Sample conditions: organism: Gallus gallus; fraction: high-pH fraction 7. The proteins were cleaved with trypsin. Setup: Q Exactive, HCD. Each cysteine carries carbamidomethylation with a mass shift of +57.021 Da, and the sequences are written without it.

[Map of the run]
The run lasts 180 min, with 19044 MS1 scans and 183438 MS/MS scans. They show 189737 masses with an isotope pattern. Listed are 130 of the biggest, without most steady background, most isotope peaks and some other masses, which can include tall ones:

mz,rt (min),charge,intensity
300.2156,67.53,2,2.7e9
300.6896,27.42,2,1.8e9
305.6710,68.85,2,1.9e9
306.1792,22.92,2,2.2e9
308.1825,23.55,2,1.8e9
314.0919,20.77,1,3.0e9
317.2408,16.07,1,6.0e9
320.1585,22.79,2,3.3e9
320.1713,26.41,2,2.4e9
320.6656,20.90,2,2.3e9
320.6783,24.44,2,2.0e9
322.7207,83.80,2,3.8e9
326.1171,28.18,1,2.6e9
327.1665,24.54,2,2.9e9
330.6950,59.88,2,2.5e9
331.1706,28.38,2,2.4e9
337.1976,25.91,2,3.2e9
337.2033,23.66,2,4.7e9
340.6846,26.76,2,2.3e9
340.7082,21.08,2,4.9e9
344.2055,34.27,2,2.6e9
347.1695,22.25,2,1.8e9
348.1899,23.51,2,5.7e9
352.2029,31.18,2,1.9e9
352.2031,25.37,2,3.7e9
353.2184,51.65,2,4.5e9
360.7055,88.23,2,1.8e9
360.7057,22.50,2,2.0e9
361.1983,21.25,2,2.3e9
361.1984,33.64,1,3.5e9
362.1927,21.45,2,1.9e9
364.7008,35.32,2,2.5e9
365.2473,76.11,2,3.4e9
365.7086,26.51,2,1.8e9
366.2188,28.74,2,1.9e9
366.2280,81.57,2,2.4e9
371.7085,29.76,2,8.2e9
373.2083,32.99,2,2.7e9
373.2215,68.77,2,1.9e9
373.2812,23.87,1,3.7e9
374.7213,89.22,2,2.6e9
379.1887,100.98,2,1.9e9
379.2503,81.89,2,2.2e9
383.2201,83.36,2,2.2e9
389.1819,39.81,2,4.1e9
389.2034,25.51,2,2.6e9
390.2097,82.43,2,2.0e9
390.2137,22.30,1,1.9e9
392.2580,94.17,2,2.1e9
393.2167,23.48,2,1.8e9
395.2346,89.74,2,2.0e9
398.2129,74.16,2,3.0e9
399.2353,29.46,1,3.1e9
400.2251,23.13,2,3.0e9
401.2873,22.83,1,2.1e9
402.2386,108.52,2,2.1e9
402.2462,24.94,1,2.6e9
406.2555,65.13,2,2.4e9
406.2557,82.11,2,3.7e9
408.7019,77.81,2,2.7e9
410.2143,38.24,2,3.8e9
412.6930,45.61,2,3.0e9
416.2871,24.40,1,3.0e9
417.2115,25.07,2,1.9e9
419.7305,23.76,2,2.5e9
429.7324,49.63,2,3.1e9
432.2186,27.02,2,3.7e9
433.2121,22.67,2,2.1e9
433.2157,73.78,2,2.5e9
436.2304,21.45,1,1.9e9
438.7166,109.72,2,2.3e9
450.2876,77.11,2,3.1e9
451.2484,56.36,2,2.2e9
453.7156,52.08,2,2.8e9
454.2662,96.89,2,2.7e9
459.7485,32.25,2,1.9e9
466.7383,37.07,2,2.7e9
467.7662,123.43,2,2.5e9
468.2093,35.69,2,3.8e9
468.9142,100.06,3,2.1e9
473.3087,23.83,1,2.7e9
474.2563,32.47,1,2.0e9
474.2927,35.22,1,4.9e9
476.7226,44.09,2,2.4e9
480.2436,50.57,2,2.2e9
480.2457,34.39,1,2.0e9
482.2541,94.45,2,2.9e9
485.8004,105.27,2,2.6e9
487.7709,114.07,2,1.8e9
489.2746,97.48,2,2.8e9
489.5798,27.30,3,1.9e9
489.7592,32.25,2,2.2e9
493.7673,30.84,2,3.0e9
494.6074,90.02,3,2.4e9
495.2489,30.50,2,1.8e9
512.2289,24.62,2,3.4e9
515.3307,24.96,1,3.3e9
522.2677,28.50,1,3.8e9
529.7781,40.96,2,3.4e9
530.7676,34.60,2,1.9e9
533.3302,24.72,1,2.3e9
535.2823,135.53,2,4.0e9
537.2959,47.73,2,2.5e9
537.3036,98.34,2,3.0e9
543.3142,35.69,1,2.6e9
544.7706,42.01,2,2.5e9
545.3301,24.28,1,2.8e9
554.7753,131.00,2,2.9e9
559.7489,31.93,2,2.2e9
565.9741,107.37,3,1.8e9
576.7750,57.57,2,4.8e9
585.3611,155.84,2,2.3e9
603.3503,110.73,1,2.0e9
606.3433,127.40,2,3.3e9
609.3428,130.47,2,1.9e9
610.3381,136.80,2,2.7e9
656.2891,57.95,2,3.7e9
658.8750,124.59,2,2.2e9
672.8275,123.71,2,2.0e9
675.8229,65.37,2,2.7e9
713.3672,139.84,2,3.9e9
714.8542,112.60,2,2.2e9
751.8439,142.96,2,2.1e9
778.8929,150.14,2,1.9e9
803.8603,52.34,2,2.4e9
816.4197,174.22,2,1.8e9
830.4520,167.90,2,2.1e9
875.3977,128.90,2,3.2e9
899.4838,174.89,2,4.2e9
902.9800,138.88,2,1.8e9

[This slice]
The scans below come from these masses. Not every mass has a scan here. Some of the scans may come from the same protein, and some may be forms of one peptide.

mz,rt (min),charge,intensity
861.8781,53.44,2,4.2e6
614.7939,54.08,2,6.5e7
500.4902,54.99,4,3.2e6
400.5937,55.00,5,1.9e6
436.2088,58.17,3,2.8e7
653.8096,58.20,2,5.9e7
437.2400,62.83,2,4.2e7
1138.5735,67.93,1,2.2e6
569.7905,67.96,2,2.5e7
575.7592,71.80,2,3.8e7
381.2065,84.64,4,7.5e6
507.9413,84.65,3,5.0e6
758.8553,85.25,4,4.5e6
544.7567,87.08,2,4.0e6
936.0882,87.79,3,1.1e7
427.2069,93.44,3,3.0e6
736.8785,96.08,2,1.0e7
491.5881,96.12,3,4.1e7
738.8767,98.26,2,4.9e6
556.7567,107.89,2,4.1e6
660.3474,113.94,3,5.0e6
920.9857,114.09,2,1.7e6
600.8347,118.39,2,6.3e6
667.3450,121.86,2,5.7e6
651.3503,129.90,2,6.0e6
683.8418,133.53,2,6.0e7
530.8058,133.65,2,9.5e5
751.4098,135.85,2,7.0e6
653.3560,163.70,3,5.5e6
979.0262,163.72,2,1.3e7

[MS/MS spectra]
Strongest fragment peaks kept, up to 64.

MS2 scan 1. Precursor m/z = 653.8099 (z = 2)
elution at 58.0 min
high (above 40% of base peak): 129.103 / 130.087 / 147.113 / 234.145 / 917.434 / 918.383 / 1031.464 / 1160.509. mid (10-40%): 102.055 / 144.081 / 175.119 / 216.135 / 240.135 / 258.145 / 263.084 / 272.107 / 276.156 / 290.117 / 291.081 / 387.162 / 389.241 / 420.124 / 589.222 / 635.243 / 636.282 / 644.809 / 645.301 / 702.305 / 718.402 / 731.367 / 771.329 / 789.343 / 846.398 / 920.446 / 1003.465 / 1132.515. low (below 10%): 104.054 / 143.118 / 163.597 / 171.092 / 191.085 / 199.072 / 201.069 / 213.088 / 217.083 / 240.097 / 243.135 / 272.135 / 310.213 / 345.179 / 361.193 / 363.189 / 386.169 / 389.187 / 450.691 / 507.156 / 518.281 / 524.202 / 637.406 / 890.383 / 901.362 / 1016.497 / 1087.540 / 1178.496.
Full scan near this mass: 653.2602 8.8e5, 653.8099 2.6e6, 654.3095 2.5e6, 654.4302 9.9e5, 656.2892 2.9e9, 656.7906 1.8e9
Matched peaks:
147.113  y1
276.156  y2
389.241  y3
518.281  y4
718.402  y6
272.135  b2
387.162  b3
589.222  b5
702.305  b6
789.343  b7
918.383  b8
1031.464  b9
1160.509  b10
129.103  y1-H2O
130.087  y1-NH3
258.145  y2-H2O
771.329  b7-H2O
386.169  b7-H2O^2
901.362  b8-NH3
450.691  b8-H2O^2
890.383  a8
1003.465  a9
1132.515  a10
644.809  prec-H2O^2
645.301  prec-NH3^2
199.072  internal-SE-H2O
217.083  internal-SE
243.135  internal-EL
102.055  imm(E)
Leading candidate: RDDSDLSELEK - 0.99
From: Sister chromatid cohesion protein PDS5 homolog B (PDS5B, Q5F3U9)

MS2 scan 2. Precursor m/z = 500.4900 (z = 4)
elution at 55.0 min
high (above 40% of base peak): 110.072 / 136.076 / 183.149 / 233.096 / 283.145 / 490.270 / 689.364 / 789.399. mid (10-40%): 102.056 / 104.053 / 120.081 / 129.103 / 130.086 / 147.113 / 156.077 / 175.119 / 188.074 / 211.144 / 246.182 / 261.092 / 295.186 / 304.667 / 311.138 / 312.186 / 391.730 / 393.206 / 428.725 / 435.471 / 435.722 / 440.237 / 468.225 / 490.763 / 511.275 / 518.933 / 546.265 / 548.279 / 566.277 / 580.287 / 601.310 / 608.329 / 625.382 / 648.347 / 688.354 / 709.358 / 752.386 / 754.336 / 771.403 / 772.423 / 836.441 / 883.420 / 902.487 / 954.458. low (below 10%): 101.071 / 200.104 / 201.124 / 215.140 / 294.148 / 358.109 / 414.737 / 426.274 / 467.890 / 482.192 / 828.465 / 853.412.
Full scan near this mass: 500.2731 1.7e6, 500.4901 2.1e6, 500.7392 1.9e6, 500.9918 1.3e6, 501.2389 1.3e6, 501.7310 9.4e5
Matched peaks:
175.119  y1
440.237  y3
511.275  y4
608.329  y5
304.667  y5^2
752.386  y7
883.420  y8
954.458  y9
546.265  y10^2
709.358  y14^2
518.933  y15^3
580.287  y17^3
435.471  y17^4
261.092  b2
233.096  a2
101.071  imm(Q)
102.056  imm(E)
104.053  imm(M)
110.072  imm(H)
435.722  y17^4+i
Leading candidate: MEPSHAAALHAMGSPAQHR - 0.99
From: Zinc finger MIZ-type containing 2 (LOC107054982, A0A8V0Z0L7)

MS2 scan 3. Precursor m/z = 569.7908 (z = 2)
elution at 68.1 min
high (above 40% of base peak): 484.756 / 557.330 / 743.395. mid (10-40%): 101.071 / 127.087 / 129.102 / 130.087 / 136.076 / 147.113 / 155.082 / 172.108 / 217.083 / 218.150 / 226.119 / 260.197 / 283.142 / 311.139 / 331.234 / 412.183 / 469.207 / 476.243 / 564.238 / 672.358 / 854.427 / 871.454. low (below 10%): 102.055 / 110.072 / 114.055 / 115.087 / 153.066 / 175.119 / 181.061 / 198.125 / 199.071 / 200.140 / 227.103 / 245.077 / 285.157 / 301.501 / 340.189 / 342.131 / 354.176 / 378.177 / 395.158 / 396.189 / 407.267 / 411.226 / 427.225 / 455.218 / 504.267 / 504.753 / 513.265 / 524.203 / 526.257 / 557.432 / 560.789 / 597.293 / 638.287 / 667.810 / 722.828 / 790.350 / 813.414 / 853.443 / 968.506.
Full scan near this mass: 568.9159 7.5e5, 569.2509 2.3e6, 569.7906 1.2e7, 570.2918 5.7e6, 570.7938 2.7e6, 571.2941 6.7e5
Matched peaks:
147.113  y1
218.150  y2
331.234  y3
557.330  y5
672.358  y6
743.395  y7
871.454  y8
968.506  y9
484.756  y9^2
513.265  y10^2
114.055  b1
396.189  b4
129.102  y1-H2O
130.087  y1-NH3
200.140  y2-H2O
853.443  y8-H2O
854.427  y8-NH3
427.225  y8-H2O^2
476.243  y9-NH3^2
504.267  y10-H2O^2
504.753  y10-NH3^2
153.066  b2-H2O
378.177  b4-H2O
564.238  b6-H2O
560.789  prec-H2O^2
127.087  internal-GP-CO
155.082  internal-GP
198.125  internal-PQ-CO
226.119  internal-PQ
227.103  internal-PE
283.142  internal-GPQ
340.189  internal-PEL
342.131  internal-DPE
354.176  internal-GPQA
411.226  internal-PELA
412.183  internal-PQAD
455.218  internal-DPEL
101.071  imm(Q)
102.055  imm(E)
Leading candidate: (ac)-AGPQADPELAK - 0.99
From: Protein AAR2 homolog (RCJMB04_21n23, Q5ZJ10)

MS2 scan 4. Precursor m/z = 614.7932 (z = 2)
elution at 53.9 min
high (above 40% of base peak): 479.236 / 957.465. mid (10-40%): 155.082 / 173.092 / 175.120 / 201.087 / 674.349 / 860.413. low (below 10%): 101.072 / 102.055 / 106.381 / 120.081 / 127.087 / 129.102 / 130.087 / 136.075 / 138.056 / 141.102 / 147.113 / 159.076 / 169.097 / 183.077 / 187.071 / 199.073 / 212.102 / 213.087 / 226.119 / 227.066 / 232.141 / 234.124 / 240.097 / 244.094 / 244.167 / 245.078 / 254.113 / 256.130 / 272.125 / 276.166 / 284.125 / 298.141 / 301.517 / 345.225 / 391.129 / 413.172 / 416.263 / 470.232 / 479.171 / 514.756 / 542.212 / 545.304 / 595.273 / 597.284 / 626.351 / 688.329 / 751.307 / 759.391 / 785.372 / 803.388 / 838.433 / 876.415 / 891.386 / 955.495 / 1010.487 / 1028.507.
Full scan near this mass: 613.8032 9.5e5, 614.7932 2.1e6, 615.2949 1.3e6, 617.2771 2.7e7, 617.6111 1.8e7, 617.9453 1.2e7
Matched peaks:
175.120  y1
232.141  y2
345.225  y3
416.263  y4
545.304  y5
674.349  y6
803.388  y7
860.413  y8
957.465  y9
479.236  y9^2
1028.507  y10
514.756  y10^2
201.087  b2
272.125  b3
470.232  y9-H2O^2
1010.487  y10-H2O
183.077  b2-H2O
254.113  b3-H2O
102.055  a1
173.092  a2
127.087  internal-PG-CO
141.102  internal-AP-CO
155.082  internal-PG
159.076  internal-GE-CO
169.097  internal-AP
187.071  internal-GE
226.119  internal-APG
284.125  internal-PGE
542.212  internal-PGEEE
Leading candidate: EAAPGEEEALGR - 0.99
From: Protein AAR2 homolog (RCJMB04_21n23, Q5ZJ10)

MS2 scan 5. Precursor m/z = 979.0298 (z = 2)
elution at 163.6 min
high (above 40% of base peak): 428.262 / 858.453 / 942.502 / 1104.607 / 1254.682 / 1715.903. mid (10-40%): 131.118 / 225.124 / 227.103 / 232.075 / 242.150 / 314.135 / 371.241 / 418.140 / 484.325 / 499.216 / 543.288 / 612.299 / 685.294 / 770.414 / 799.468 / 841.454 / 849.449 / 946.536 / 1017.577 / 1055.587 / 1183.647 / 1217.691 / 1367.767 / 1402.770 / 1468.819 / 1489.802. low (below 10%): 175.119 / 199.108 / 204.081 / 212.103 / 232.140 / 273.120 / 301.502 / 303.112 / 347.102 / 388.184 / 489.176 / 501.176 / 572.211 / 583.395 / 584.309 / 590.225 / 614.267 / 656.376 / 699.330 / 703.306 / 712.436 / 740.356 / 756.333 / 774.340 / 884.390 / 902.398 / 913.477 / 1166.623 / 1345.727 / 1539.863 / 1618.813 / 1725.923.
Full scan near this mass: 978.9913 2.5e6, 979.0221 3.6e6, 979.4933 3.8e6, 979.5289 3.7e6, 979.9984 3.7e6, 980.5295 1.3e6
Matched peaks:
175.119  y1
371.241  y3
484.325  y4
583.395  y5
712.436  y6
799.468  y7
946.536  y8
1017.577  y9
1104.607  y10
1217.691  y11
1402.770  y13
1489.802  y14
1715.903  y16
858.453  y16^2
242.150  b2
612.299  b6
740.356  b7
849.449  y16-H2O^2
913.477  y17-H2O^2
225.124  b2-NH3
584.309  a6
199.108  internal-PE-CO
227.103  internal-PE
273.120  internal-SGQ
314.135  internal-PES
499.216  internal-PESGQ
Leading candidate: LQPESGQISAFSEVLPVR - 0.90
From: Protein AAR2 homolog (RCJMB04_21n23, Q5ZJ10)
Likely interfering peptide: ACADATLAQITANIDPVGR (2+, m/z 978.99): b2 232.075, y2 232.140, b3 303.112, b4 418.140, y4 428.262, b5 489.176, y5 543.288, b6 590.225, y6 656.376, b7 703.306, y7 770.414, y8 841.454, y9 942.502, y10 1055.587, y11 1183.647, y12 1254.682, y13 1367.767, y14 1468.819, y17 1725.923

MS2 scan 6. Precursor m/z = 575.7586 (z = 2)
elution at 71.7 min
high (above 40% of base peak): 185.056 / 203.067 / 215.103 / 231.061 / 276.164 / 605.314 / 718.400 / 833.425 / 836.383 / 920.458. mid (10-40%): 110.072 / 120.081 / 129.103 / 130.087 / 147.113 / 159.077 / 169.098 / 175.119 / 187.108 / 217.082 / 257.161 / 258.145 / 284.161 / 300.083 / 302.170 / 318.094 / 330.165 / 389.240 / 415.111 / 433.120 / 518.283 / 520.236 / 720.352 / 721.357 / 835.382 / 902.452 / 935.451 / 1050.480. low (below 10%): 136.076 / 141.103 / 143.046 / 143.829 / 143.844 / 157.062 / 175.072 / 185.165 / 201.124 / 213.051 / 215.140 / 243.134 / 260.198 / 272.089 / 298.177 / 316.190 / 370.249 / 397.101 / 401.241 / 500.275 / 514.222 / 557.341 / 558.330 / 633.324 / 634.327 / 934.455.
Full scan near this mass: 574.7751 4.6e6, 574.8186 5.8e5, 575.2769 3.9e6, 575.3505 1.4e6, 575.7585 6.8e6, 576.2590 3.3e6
Compared with scan 1, this peptide measures about 156.10 Da lighter. Recurring here: that scan's y1, y3, y4 and y6. Shifted by that mass: scan 1's b3 to 231.061 (b2 here), b5 to 433.120 (b4 here).
Matched peaks:
147.113  y1
389.240  y3
518.283  y4
605.314  y5
718.400  y6
833.425  y7
920.458  y8
231.061  b2
318.094  b3
433.120  b4
129.103  y1-H2O
130.087  y1-NH3
258.145  y2-H2O
500.275  y4-H2O
902.452  y8-H2O
213.051  b2-H2O
300.083  b3-H2O
415.111  b4-H2O
203.067  a2
201.124  internal-LS
215.140  internal-EL-CO
217.082  internal-SE
243.134  internal-EL
330.165  internal-LSE
Leading candidate: DDSDLSELEK - 0.99
From: Sister chromatid cohesion protein PDS5 homolog B (PDS5B, Q5F3U9)

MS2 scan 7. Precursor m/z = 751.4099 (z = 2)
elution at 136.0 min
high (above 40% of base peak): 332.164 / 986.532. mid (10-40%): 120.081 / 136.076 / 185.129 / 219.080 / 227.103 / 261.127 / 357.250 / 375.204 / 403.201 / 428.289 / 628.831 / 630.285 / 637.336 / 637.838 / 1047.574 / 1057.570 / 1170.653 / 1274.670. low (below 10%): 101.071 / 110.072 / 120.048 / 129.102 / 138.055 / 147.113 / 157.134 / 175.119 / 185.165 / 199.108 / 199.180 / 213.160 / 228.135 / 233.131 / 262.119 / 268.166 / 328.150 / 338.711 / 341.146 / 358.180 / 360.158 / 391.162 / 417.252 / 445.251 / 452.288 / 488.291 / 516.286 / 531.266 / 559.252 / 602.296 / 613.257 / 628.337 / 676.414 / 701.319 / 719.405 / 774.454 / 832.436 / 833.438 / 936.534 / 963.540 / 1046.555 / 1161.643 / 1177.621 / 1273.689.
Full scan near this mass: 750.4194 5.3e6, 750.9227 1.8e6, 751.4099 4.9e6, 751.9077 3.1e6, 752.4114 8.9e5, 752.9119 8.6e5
Matched peaks:
147.113  y1
357.250  y3
428.289  y4
774.454  y7
986.532  y9
1057.570  y10
1170.653  y11
185.129  b2
332.164  b3
445.251  b4
516.286  b5
129.102  y1-H2O
268.166  b3-CH4SO
452.288  b5-CH4SO
157.134  a2
417.252  a4
488.291  a5
719.405  prec-CH4SO^2
219.080  internal-AM(ox)
233.131  internal-M(ox)L-CO
261.127  internal-M(ox)L
341.146  internal-PDQ
391.162  internal-DQF
403.201  internal-AM(ox)LA
559.252  internal-PDQFA
630.285  internal-PDQFAA
101.071  imm(Q)
120.081  imm(F)
Leading candidate: IAM(ox)LAPDQFAAPLK - 0.99
From: Sister chromatid cohesion protein PDS5 homolog B (PDS5B, Q5F3U9)

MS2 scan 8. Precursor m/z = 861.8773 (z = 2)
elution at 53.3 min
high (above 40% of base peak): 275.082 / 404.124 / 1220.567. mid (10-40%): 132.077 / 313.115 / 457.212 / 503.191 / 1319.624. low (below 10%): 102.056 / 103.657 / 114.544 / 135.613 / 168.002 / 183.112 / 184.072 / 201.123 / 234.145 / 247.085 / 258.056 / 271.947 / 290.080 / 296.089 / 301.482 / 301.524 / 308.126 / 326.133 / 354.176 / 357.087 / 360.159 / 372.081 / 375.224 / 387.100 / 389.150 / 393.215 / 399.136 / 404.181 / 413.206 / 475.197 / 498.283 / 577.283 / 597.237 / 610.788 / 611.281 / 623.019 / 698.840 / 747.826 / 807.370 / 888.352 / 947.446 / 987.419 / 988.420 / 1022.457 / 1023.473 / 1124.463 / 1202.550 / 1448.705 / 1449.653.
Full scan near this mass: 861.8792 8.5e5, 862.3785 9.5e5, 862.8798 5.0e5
Matched peaks:
234.145  y2
577.283  y5
807.370  y7
1022.457  y9
1220.567  y11
610.788  y11^2
1319.624  y12
275.082  b2
404.124  b3
503.191  b4
1202.550  y11-H2O
258.056  b2-NH3
387.100  b3-NH3
247.085  a2
475.197  a4
290.080  internal-CE
389.150  internal-CEV
102.056  imm(E)
Leading candidate: NCEVPTSQTEEDVSK - 0.95
From: Zinc finger RANBP2-type containing 3 (ZRANB3, A0A8V0ZAH5)

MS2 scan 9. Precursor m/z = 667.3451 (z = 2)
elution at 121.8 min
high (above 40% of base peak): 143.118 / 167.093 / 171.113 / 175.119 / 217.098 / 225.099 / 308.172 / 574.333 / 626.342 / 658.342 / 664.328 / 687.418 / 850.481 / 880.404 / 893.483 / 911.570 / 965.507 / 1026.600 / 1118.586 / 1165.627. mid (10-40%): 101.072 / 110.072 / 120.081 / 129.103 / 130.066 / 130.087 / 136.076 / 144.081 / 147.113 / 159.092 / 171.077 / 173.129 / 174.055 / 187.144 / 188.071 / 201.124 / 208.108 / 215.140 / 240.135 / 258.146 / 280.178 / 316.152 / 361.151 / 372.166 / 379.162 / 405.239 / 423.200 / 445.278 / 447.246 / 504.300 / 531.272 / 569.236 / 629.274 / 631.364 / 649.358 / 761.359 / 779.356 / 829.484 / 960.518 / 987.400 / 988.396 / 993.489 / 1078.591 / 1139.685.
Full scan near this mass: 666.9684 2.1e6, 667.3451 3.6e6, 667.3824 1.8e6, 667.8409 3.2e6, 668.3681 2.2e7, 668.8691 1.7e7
Matched peaks:
147.113  y1
649.358  y5
893.483  y7
447.246  y7^2
129.103  y1-H2O
130.087  y1-NH3
829.484  y7-CH4SO
208.108  b2-H2O
423.200  b4-H2O
101.072  a1
658.342  prec-H2O^2
120.081  imm(F)
Leading candidate: QPTNPFLEM(ox)IK - 0.90
From: Sister chromatid cohesion protein PDS5 homolog B (PDS5B, Q5F3U9)

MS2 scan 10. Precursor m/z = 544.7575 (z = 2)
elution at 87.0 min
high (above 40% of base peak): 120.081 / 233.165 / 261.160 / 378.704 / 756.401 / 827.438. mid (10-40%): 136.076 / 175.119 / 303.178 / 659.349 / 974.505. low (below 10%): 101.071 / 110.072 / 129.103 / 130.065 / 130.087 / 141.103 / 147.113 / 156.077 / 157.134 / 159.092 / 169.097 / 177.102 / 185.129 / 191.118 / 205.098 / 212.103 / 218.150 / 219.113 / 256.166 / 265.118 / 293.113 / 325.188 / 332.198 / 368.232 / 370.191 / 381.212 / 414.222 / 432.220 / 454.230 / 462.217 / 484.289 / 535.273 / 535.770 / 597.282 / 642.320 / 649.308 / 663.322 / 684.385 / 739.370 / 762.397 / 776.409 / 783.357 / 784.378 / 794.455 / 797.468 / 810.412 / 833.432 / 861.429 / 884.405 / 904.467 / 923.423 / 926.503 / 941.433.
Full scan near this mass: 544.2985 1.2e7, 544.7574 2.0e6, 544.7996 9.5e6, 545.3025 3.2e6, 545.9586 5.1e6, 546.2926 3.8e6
Matched peaks:
147.113  y1
218.150  y2
381.212  y3
597.282  y5
783.357  y6
884.405  y7
941.433  y8
205.098  b2
129.103  y1-H2O
130.087  y1-NH3
923.423  y8-H2O
462.217  y8-H2O^2
177.102  a2
120.081  imm(F)
136.076  imm(Y)
159.092  imm(W)
Leading candidate: FGTWTDYAK - 0.90

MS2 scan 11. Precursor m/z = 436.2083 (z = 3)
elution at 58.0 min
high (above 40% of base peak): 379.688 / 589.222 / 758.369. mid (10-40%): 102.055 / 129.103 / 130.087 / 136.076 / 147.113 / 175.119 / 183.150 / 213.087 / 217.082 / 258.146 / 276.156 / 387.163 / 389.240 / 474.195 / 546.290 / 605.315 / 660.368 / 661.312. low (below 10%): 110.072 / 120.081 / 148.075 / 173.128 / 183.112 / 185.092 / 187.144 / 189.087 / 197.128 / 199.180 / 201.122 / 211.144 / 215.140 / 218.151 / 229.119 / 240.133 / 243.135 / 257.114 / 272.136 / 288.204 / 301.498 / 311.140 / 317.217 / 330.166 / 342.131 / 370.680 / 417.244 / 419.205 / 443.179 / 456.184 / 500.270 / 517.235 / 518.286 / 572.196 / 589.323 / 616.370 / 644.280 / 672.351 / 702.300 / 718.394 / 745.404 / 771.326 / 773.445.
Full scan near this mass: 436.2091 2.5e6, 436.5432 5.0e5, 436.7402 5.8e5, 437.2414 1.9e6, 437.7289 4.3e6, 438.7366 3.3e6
The same neutral mass as scan 1, in a different charge state and at about the same time. The peaks in common include that scan's b3, b5, b6, y1, y2, y3, y4 and y6.
Matched peaks:
147.113  y1
276.156  y2
389.240  y3
518.286  y4
605.315  y5
718.394  y6
272.136  b2
387.163  b3
474.195  b4
589.222  b5
702.300  b6
129.103  y1-H2O
130.087  y1-NH3
258.146  y2-H2O
500.270  y4-H2O
456.184  b4-H2O
572.196  b5-NH3
771.326  b7-H2O
330.166  internal-LSE
102.055  imm(E)
Leading candidate: RDDSDLSELEK - 0.99
From: Sister chromatid cohesion protein PDS5 homolog B (PDS5B, Q5F3U9)

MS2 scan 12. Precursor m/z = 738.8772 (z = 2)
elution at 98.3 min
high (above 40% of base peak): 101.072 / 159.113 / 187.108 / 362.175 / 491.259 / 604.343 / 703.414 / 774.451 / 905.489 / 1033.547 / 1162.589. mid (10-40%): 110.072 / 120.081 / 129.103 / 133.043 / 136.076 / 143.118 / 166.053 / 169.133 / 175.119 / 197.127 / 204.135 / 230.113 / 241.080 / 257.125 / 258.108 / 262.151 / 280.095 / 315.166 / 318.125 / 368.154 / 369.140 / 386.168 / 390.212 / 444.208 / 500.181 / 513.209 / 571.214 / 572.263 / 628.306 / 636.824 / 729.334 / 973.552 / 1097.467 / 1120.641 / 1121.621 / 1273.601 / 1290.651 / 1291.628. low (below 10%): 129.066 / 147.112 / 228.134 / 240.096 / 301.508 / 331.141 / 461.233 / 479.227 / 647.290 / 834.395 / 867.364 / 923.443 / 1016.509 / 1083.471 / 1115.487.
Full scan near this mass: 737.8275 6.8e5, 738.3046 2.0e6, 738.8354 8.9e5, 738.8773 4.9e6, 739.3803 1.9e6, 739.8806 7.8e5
Matched peaks:
175.119  y1
262.151  y2
390.212  y3
491.259  y4
604.343  y5
703.414  y6
774.451  y7
905.489  y8
1033.547  y9
1162.589  y10
1290.651  y11
187.108  b2
315.166  b3
444.208  b4
572.263  b5
636.824  y11-H2O^2
159.113  a2
228.134  internal-VQ
230.113  internal-TQ
240.096  internal-QE-H2O
258.108  internal-QE
331.141  internal-QMA
368.154  internal-QEQ-H2O
386.168  internal-QEQ
101.072  imm(Q)
Leading candidate: SVQEQMAVLTQSR - 0.99
From: Rab GTPase-binding effector protein 1 (RABEP1, A0A8V1AMT9)

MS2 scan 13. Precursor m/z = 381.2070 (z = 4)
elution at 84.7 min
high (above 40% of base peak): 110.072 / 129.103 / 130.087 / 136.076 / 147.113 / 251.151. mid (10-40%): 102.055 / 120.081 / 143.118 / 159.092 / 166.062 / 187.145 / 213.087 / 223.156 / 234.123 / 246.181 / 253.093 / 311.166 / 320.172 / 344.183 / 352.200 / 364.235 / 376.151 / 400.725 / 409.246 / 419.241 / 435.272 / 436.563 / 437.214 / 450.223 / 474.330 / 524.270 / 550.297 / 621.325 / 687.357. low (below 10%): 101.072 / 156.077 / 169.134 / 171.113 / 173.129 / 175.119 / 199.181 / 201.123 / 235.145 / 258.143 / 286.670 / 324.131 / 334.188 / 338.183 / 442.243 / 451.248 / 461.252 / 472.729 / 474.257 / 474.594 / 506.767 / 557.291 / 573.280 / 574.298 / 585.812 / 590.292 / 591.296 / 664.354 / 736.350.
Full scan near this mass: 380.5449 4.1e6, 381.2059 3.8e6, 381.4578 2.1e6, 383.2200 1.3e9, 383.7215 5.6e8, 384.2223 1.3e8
Matched peaks:
147.113  y1
246.181  y2
409.246  y3
524.270  y4
621.325  y5
311.166  y5^2
736.350  y6
437.214  y7^2
472.729  y8^2
585.812  y10^2
436.563  y11^3
474.257  y12^3
352.200  b3
451.248  b8^2
557.291  b10^2
129.103  y1-H2O
130.087  y1-NH3
334.188  b3-H2O
442.243  b8-H2O^2
187.145  a2
213.087  internal-DP
223.156  internal-IH-CO
251.151  internal-IH
253.093  internal-HD
324.131  internal-AHD
364.235  internal-IHL
376.151  internal-PDY
435.272  internal-HLLA
110.072  imm(H)
136.076  imm(Y)
474.594  y12^3+i
Leading candidate: TIHLLAHDPDYVK - 0.99
From: Sister chromatid cohesion protein PDS5 homolog B (PDS5B, Q5F3U9)

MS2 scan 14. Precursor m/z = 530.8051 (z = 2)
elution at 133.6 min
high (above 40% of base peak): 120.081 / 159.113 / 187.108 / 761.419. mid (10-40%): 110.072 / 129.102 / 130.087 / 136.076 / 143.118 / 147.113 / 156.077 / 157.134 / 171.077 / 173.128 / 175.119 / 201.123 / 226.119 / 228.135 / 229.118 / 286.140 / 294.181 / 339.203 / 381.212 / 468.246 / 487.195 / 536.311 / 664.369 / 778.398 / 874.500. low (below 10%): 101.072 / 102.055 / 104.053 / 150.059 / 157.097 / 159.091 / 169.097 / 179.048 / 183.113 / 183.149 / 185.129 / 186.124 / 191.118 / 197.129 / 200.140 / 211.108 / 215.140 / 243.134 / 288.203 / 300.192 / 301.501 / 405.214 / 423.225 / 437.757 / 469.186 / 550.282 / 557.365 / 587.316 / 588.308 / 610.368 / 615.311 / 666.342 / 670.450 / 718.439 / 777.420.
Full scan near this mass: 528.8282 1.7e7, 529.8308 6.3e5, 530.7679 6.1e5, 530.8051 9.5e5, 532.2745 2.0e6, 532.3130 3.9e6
Matched peaks:
147.113  y1
294.181  y2
423.225  y3
536.311  y4
664.369  y5
761.419  y6
381.212  y6^2
874.500  y7
437.757  y7^2
187.108  b2
300.192  b3
129.102  y1-H2O
130.087  y1-NH3
405.214  y3-H2O
169.097  b2-H2O
159.113  a2
215.140  internal-LE-CO
226.119  internal-PQ
243.134  internal-LE
339.203  internal-LPQ
468.246  internal-PQLE
615.311  internal-PQLEF
101.072  imm(Q)
102.055  imm(E)
120.081  imm(F)
Leading candidate: SVLPQLEFK - 0.99
From: Sister chromatid cohesion protein PDS5 homolog B (PDS5B, Q5F3U9)

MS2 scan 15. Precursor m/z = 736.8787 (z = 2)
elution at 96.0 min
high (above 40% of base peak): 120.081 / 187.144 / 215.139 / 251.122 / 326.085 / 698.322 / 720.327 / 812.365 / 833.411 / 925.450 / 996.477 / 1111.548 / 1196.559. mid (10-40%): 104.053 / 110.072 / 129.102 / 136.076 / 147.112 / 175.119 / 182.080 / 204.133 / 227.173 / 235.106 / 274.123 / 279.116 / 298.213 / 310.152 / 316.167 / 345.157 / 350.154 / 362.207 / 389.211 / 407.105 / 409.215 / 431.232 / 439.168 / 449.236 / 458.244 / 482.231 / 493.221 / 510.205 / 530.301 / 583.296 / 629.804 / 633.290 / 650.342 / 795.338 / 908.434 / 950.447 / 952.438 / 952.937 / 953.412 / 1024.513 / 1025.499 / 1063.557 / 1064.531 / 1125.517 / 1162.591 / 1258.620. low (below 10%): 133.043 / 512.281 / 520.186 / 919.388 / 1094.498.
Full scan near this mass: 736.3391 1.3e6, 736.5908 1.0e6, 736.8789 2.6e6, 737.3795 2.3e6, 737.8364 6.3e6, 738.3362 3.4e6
Matched peaks:
147.112  y1
389.211  y3
583.296  y5
698.322  y6
812.365  y7
925.450  y8
1024.513  y9
1111.548  y10
1258.620  y11
629.804  y11^2
215.139  b2
362.207  b3
449.236  b4
129.102  y1-H2O
795.338  y7-NH3
908.434  y8-NH3
431.232  b4-H2O
530.301  b5-H2O
187.144  a2
235.106  internal-FS
110.072  imm(H)
120.081  imm(F)
Leading candidate: TLFSVINN(deam)GHNQK - 0.99
From: Sister chromatid cohesion protein PDS5 homolog B (PDS5B, Q5F3U9)

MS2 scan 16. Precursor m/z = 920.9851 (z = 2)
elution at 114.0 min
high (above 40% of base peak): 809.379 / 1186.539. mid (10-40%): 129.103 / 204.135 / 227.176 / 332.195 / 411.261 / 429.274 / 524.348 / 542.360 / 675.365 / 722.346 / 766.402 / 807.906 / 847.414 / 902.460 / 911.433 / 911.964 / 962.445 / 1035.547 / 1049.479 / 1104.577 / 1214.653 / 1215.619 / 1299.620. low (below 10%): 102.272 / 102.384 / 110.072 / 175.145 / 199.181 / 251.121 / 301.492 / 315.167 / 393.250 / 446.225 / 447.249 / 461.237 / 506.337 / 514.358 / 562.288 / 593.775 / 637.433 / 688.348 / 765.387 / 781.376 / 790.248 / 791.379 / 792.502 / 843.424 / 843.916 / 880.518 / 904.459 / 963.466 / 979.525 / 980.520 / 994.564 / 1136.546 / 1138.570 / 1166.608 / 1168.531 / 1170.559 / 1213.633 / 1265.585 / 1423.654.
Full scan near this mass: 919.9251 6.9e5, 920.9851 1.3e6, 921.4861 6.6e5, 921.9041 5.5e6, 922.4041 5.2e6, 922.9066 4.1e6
Matched peaks:
204.135  y2
332.195  y3
461.237  y4
562.288  y5
675.365  y6
847.414  y8
962.445  y9
1049.479  y10
1186.539  y11
593.775  y11^2
1299.620  y12
807.906  y15^2
227.176  b2
429.274  b4
542.360  b5
792.502  b7
994.564  b9
1166.608  b11
129.103  y1-H2O
315.167  y3-NH3
1168.531  y11-H2O
411.261  b4-H2O
524.348  b5-H2O
637.433  b6-H2O
199.181  a2
110.072  imm(H)
Leading candidate: LLTTILHSDGDLTEQGK - 0.99
From: Sister chromatid cohesion protein PDS5 homolog B (PDS5B, Q5F3U9)

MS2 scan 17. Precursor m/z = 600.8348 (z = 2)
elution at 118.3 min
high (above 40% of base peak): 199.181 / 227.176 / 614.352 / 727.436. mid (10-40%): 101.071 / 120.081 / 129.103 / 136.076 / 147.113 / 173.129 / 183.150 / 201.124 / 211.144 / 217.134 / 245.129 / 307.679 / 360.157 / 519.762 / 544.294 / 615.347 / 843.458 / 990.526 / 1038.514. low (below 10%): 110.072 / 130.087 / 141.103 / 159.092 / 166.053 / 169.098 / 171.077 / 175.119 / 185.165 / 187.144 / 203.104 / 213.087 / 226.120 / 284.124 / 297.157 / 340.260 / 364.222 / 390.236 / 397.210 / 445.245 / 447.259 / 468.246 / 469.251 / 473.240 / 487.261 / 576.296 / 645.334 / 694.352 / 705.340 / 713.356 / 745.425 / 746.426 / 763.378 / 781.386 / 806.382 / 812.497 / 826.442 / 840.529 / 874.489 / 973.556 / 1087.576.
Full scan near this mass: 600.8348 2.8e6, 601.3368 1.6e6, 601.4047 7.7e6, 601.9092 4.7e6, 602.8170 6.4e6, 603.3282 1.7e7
Matched peaks:
147.113  y1
390.236  y4
615.347  y6
843.458  y8
990.526  y9
1087.576  y10
544.294  y10^2
211.144  b2
473.240  b4
129.103  y1-H2O
130.087  y1-NH3
201.124  y2-NH3
183.150  a2
445.245  a4
297.157  internal-PQA
360.157  internal-PFD
101.071  imm(Q)
120.081  imm(F)
Leading candidate: IPFDLPQATAK - 0.99
From: Zinc finger RANBP2-type containing 3 (ZRANB3, A0A8V0ZAH5)
Likely interfering peptide: SISTQPFPDLHCGALR (3+, m/z 600.30): y1 175.119, y5 576.296, y6 713.356, y7 826.442, y9 1038.514

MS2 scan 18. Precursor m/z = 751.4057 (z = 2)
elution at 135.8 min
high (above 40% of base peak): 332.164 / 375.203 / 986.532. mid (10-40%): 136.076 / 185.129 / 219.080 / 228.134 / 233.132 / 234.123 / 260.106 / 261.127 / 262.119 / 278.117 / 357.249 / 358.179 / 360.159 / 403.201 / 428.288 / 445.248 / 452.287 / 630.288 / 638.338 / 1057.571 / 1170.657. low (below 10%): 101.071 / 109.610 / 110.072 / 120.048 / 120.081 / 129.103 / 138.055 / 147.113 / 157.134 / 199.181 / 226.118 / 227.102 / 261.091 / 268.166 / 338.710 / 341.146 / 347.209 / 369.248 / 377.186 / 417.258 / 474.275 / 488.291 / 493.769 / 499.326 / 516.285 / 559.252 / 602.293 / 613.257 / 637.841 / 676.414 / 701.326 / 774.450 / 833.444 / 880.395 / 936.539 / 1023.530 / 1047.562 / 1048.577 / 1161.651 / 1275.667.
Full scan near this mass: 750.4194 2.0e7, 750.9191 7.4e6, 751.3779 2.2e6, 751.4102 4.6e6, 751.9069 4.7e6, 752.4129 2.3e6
Same precursor as scan 7 and at about the same time. Shared peaks include scan 7's b5, y1, y3, y4, y7, y9, y10 and y11.
Matched peaks:
147.113  y1
357.249  y3
428.288  y4
499.326  y5
774.450  y7
986.532  y9
493.769  y9^2
1057.571  y10
1170.657  y11
185.129  b2
332.164  b3
445.248  b4
516.285  b5
129.103  y1-H2O
268.166  b3-CH4SO
452.287  b5-CH4SO
157.134  a2
488.291  a5
341.146  internal-PDQ
403.201  internal-AM(ox)LA
559.252  internal-PDQFA
630.288  internal-PDQFAA
101.071  imm(Q)
120.081  imm(F)
Leading candidate: IAM(ox)LAPDQFAAPLK - 0.99
From: Sister chromatid cohesion protein PDS5 homolog B (PDS5B, Q5F3U9)

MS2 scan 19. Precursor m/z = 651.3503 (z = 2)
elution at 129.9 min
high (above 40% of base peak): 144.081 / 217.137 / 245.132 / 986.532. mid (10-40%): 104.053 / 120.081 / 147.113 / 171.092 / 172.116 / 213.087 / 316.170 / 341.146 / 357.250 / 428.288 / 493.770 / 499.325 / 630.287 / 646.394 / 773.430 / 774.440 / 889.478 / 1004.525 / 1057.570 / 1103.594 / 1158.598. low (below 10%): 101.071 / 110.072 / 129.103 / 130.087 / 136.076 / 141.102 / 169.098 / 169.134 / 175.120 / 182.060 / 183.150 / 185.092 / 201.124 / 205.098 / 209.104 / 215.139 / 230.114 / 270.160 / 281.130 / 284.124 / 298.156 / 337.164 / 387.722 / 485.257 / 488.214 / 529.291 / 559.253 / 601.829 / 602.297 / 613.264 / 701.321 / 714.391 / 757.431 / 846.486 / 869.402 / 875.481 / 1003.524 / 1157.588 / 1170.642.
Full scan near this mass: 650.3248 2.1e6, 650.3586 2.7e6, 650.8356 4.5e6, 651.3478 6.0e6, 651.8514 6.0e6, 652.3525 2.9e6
Relative to scan 18, this peptide measures about 200.11 Da lighter. The peaks in common include that scan's y1, y3, y4, y5, y9, y9^2 and y10. Moved by the same mass: that scan's b4 to 245.132 (b2 here), b5 to 316.170 (b3 here).
Matched peaks:
147.113  y1
357.250  y3
428.288  y4
499.325  y5
646.394  y6
889.478  y8
986.532  y9
493.770  y9^2
1057.570  y10
529.291  y10^2
245.132  b2
316.170  b3
129.103  y1-H2O
130.087  y1-NH3
757.431  y7-NH3
485.257  y9-NH3^2
298.156  b3-H2O
217.137  a2
141.102  internal-AP-CO
169.098  internal-AP
185.092  internal-PD-CO
213.087  internal-PD
284.124  internal-APD
341.146  internal-PDQ
488.214  internal-PDQF
559.253  internal-PDQFA
630.287  internal-PDQFAA
101.071  imm(Q)
104.053  imm(M)
120.081  imm(F)
Leading candidate: MLAPDQFAAPLK - 0.99
From: Sister chromatid cohesion protein PDS5 homolog B (PDS5B, Q5F3U9)

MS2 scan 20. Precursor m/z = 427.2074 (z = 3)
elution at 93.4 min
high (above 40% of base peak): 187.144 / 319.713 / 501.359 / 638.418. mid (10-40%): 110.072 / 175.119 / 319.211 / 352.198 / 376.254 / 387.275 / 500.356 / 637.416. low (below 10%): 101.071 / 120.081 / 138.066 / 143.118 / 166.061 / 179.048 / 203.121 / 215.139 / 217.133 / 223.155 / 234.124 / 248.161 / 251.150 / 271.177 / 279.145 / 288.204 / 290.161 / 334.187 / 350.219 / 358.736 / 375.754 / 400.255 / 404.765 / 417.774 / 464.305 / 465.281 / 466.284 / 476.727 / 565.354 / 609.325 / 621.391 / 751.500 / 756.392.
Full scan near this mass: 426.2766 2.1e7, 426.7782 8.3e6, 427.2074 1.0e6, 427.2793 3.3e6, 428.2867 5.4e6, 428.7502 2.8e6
Matched peaks: -
Leading candidate: unknown

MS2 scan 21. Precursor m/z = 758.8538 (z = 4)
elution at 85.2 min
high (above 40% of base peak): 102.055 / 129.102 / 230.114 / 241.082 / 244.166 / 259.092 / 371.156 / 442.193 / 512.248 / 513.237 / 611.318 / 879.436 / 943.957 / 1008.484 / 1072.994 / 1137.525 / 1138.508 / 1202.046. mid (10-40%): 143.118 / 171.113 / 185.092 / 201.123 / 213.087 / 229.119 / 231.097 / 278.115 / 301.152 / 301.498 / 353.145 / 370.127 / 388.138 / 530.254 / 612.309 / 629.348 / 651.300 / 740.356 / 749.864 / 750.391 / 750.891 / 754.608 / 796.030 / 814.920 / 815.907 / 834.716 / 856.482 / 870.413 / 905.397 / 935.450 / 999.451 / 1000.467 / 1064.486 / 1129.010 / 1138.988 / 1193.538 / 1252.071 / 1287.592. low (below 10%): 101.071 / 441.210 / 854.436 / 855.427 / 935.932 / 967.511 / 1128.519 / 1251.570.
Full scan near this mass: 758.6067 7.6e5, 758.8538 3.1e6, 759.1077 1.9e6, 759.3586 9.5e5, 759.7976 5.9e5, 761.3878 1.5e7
Matched peaks:
244.166  y2
856.482  y7
750.391  y12^2
814.920  y13^2
879.436  y14^2
943.957  y15^2
1008.484  y16^2
1072.994  y17^2
1137.525  y18^2
1251.570  y20^2
834.716  y20^3
230.114  b2
530.254  b6
1202.046  b21^2
129.102  y1-H2O
967.511  y8-H2O
935.450  y15-NH3^2
1064.486  y17-NH3^2
1128.519  y18-H2O^2
1129.010  y18-NH3^2
1193.538  y19-NH3^2
213.087  b2-NH3
371.156  b4-NH3
441.210  b5-H2O
442.193  b5-NH3
512.248  b6-H2O
513.237  b6-NH3
611.318  b7-H2O
612.309  b7-NH3
740.356  b8-H2O
101.071  a1
143.118  internal-AV-CO
171.113  internal-AV
201.123  internal-VE-CO
229.119  internal-VE
231.097  internal-TE
241.082  internal-EE-H2O
259.092  internal-EE
301.152  internal-SAAA
370.127  internal-EEE-H2O
388.138  internal-EEE
102.055  imm(E)
750.891  y12^2+i
1252.071  y20^2+i
Leading candidate: QTSAAAVEEEEEEEERQTENIEQKPK as its M+1 isotope - 0.90
From: Sister chromatid cohesion protein PDS5 homolog B (PDS5B, Q5F3U9)

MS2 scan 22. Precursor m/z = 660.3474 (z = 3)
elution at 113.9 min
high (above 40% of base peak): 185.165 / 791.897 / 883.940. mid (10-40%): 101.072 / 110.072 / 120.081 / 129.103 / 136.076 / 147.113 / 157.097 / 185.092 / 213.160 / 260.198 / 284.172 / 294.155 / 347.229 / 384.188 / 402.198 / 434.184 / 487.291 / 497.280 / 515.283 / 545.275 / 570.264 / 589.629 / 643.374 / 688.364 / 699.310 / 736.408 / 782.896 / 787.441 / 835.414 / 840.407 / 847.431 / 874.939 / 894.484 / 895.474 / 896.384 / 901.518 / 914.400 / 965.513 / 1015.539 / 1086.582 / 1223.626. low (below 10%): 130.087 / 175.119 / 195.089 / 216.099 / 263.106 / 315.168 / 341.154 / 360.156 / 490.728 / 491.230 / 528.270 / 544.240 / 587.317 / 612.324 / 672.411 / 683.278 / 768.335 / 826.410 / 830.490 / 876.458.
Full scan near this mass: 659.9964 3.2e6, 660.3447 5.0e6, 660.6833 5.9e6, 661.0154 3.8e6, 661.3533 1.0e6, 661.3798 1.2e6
Matched peaks:
147.113  y1
284.172  y2
587.317  y5
688.364  y6
791.897  y14^2
835.414  y15^2
883.940  y16^2
589.629  y16^3
213.160  b2
129.103  y1-H2O
130.087  y1-NH3
528.270  y10-NH3^2
782.896  y14-H2O^2
826.410  y15-H2O^2
874.939  y16-H2O^2
185.165  a2
157.097  internal-PS-CO
185.092  internal-PS
110.072  imm(H)
120.081  imm(F)
Leading candidate: VIPSPFEHADVVTTTTHK - 0.90
From: Serine hydroxymethyltransferase (A0A4X1W6X7, Sus scrofa)
Likely interfering peptide: GHVFEESQVAGTPM(ox)FVVK (3+, m/z 660.00): b2 195.089, b3 294.155, b5 570.264, b6 699.310, y6 736.408, b8 914.400, y9 965.513

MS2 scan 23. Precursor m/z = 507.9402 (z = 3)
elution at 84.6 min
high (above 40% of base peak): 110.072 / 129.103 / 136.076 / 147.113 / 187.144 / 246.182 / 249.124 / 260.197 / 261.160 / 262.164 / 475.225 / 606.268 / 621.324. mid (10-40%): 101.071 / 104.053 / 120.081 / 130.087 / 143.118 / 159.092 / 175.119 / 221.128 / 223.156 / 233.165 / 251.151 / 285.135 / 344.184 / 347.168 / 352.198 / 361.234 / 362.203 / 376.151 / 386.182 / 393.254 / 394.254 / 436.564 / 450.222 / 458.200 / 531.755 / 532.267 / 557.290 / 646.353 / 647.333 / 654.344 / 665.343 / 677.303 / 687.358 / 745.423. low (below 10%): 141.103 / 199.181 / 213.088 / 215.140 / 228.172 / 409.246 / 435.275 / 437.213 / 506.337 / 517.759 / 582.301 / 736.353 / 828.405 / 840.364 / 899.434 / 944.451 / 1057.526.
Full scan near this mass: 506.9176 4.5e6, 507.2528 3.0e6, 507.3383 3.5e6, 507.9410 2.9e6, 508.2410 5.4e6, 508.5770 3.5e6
Same neutral mass as scan 13, in a different charge state and at about the same time. Shared peaks include scan 13's b10^2, y1, y2, y3, y5, y6, y7^2 and y11^3.
Matched peaks:
147.113  y1
246.182  y2
409.246  y3
621.324  y5
736.353  y6
437.213  y7^2
944.451  y8
1057.526  y9
654.344  y11^2
436.564  y11^3
215.140  b2
352.198  b3
557.290  b10^2
129.103  y1-H2O
130.087  y1-NH3
228.172  y2-H2O
187.144  a2
376.151  internal-PDY
435.275  internal-HLLA
110.072  imm(H)
136.076  imm(Y)
Leading candidate: TIHLLAHDPDYVK - 0.99
From: Sister chromatid cohesion protein PDS5 homolog B (PDS5B, Q5F3U9)

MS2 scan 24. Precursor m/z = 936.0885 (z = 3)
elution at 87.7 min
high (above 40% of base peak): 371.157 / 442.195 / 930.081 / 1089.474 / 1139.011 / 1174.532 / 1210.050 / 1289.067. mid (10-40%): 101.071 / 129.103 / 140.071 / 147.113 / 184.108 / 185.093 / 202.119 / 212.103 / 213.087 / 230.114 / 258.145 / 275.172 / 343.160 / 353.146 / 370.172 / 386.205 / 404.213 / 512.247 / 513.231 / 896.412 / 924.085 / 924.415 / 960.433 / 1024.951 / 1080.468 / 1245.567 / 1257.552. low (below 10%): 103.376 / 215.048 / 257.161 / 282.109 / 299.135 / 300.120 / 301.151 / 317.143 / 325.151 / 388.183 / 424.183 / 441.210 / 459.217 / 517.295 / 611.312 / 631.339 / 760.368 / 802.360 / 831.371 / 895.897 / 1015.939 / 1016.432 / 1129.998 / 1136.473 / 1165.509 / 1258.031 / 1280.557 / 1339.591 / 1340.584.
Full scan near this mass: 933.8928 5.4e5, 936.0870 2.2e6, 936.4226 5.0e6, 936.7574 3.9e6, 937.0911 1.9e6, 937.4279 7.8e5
Matched peaks:
147.113  y1
275.172  y2
404.213  y3
517.295  y4
631.339  y5
760.368  y6
831.371  y13^2
895.897  y14^2
960.433  y15^2
1024.951  y16^2
1089.474  y17^2
1139.011  y18^2
1174.532  y19^2
1210.050  y20^2
1245.567  y21^2
1289.067  y22^2
1339.591  y23^2
230.114  b2
317.143  b3
388.183  b4
459.217  b5
129.103  y1-H2O
257.161  y2-H2O
258.145  y2-NH3
386.205  y3-H2O
1015.939  y16-H2O^2
1016.432  y16-NH3^2
1080.468  y17-H2O^2
1129.998  y18-H2O^2
1165.509  y19-H2O^2
1280.557  y22-NH3^2
212.103  b2-H2O
213.087  b2-NH3
299.135  b3-H2O
300.120  b3-NH3
370.172  b4-H2O
371.157  b4-NH3
441.210  b5-H2O
442.195  b5-NH3
512.247  b6-H2O
513.231  b6-NH3
611.312  b7-H2O
1136.473  b20-H2O^2
1257.552  b22-H2O^2
1258.031  b22-NH3^2
101.071  a1
202.119  a2
930.081  prec-H2O^3
301.151  internal-SAAA
Leading candidate: QTSAAAVEEEEEEEERQTENIEQK - 0.99
From: Sister chromatid cohesion protein PDS5 homolog B (PDS5B, Q5F3U9)

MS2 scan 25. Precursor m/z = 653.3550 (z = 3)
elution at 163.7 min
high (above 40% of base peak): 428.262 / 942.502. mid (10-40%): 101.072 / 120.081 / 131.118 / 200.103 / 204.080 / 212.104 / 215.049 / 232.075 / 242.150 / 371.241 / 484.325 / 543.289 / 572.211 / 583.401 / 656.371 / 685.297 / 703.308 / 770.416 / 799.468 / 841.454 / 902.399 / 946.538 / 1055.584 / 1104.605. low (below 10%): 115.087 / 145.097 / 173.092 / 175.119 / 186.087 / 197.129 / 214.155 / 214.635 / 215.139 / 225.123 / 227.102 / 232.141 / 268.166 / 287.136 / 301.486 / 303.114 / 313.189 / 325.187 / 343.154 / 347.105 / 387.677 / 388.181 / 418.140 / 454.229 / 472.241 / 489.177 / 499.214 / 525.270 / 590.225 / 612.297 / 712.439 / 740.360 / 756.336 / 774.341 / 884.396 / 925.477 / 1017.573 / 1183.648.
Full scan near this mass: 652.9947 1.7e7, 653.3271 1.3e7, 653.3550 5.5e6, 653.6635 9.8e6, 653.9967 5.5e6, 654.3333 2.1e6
Matched peaks:
175.119  y1
371.241  y3
484.325  y4
712.439  y6
799.468  y7
946.538  y8
1017.573  y9
1104.605  y10
242.150  b2
612.297  b6
740.360  b7
225.123  b2-NH3
214.155  a2
499.214  internal-PESGQ
101.072  imm(Q)
120.081  imm(F)
Leading candidate: LQPESGQISAFSEVLPVR as its M+1 isotope - 0.99
From: Protein AAR2 homolog (RCJMB04_21n23, Q5ZJ10)

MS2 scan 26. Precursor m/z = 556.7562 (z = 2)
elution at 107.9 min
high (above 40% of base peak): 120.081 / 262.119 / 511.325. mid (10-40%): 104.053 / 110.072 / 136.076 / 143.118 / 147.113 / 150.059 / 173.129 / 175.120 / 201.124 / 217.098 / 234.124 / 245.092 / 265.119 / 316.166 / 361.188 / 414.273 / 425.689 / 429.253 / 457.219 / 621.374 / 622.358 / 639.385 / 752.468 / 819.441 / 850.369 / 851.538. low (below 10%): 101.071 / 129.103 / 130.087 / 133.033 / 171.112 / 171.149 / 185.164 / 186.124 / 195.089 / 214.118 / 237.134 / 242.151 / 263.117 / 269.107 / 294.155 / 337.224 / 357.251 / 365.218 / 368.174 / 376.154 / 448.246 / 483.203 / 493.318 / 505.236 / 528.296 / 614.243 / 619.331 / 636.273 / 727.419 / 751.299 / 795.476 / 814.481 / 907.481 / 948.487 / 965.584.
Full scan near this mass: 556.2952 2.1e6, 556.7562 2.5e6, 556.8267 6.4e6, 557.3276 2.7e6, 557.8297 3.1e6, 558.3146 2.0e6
Matched peaks:
150.059  y1
237.134  b2
368.174  b3
505.236  b4
636.273  b5
850.369  b7
425.689  b7^2
104.053  imm(M)
110.072  imm(H)
Leading candidate: VHMHMVDLM - 0.75 or another sequence or form - 0.25
From: Sister chromatid cohesion protein PDS5 homolog B (PDS5B, Q5F3U9), if the peptide is right

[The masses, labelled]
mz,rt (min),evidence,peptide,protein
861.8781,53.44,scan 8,NCEVPTSQTEEDVSK,ZRANB3
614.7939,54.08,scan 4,EAAPGEEEALGR,Protein AAR2 homolog (Q5ZJ10)
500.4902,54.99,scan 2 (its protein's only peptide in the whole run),MEPSHAAALHAMGSPAQHR,Zinc finger MIZ-type containing 2 (A0A8V0Z0L7) (rests on one peptide)
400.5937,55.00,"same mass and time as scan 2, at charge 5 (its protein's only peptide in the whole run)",MEPSHAAALHAMGSPAQHR,Zinc finger MIZ-type containing 2 (A0A8V0Z0L7) (rests on one peptide)
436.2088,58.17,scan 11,RDDSDLSELEK,PDS5B
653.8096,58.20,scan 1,RDDSDLSELEK,PDS5B
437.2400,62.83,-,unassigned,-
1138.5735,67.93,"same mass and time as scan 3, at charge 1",(ac)-AGPQADPELAK,Protein AAR2 homolog (Q5ZJ10)
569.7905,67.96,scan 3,(ac)-AGPQADPELAK,Protein AAR2 homolog (Q5ZJ10)
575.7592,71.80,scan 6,DDSDLSELEK,PDS5B
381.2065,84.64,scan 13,TIHLLAHDPDYVK,PDS5B
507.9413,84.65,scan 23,TIHLLAHDPDYVK,PDS5B
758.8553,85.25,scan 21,QTSAAAVEEEEEEEERQTENIEQKPK as its M+1 isotope,PDS5B
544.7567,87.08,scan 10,FGTWTDYAK,-
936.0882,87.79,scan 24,QTSAAAVEEEEEEEERQTENIEQK,PDS5B
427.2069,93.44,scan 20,unassigned,-
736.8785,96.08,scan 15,TLFSVINN(deam)GHNQK,PDS5B
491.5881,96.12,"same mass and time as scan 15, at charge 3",TLFSVINN(deam)GHNQK,PDS5B
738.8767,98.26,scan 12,SVQEQMAVLTQSR,RABEP1
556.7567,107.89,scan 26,VHMHMVDLM (uncertain),"PDS5B, if the peptide is right"
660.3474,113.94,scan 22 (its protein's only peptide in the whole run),VIPSPFEHADVVTTTTHK,Serine hydroxymethyltransferase (A0A4X1W6X7) (rests on one peptide)
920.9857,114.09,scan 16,LLTTILHSDGDLTEQGK,PDS5B
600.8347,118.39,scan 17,IPFDLPQATAK,ZRANB3
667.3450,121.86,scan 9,QPTNPFLEM(ox)IK,PDS5B
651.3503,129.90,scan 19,MLAPDQFAAPLK,PDS5B
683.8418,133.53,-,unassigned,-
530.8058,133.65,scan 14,SVLPQLEFK,PDS5B
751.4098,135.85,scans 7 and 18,IAM(ox)LAPDQFAAPLK,PDS5B
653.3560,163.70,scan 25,LQPESGQISAFSEVLPVR as its M+1 isotope,Protein AAR2 homolog (Q5ZJ10)
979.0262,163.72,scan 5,LQPESGQISAFSEVLPVR,Protein AAR2 homolog (Q5ZJ10)

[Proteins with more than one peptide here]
- Scans 1, 6, 7, 9, 11, 13, 14, 15, 16, 18, 19, 21, 23 and 24: 11 peptides of Sister chromatid cohesion protein PDS5 homolog B (PDS5B, Q5F3U9). These scans cover residues 160-172, 272-280, 592-602, 773-786, 853-869, 995-1007, 1201-1211 and 1316-1341 of its 1412 residues. Scan 26 may belong here too.
- Scans 3, 4, 5 and 25: 3 peptides of Protein AAR2 homolog (RCJMB04_21n23, Q5ZJ10). These scans cover residues 2-12, 100-111 and 146-163 of its 382 residues.
- Scans 8 and 17: 2 peptides of Zinc finger RANBP2-type containing 3 (ZRANB3, A0A8V0ZAH5). These scans cover residues 270-280 and 672-686 of its 1114 residues.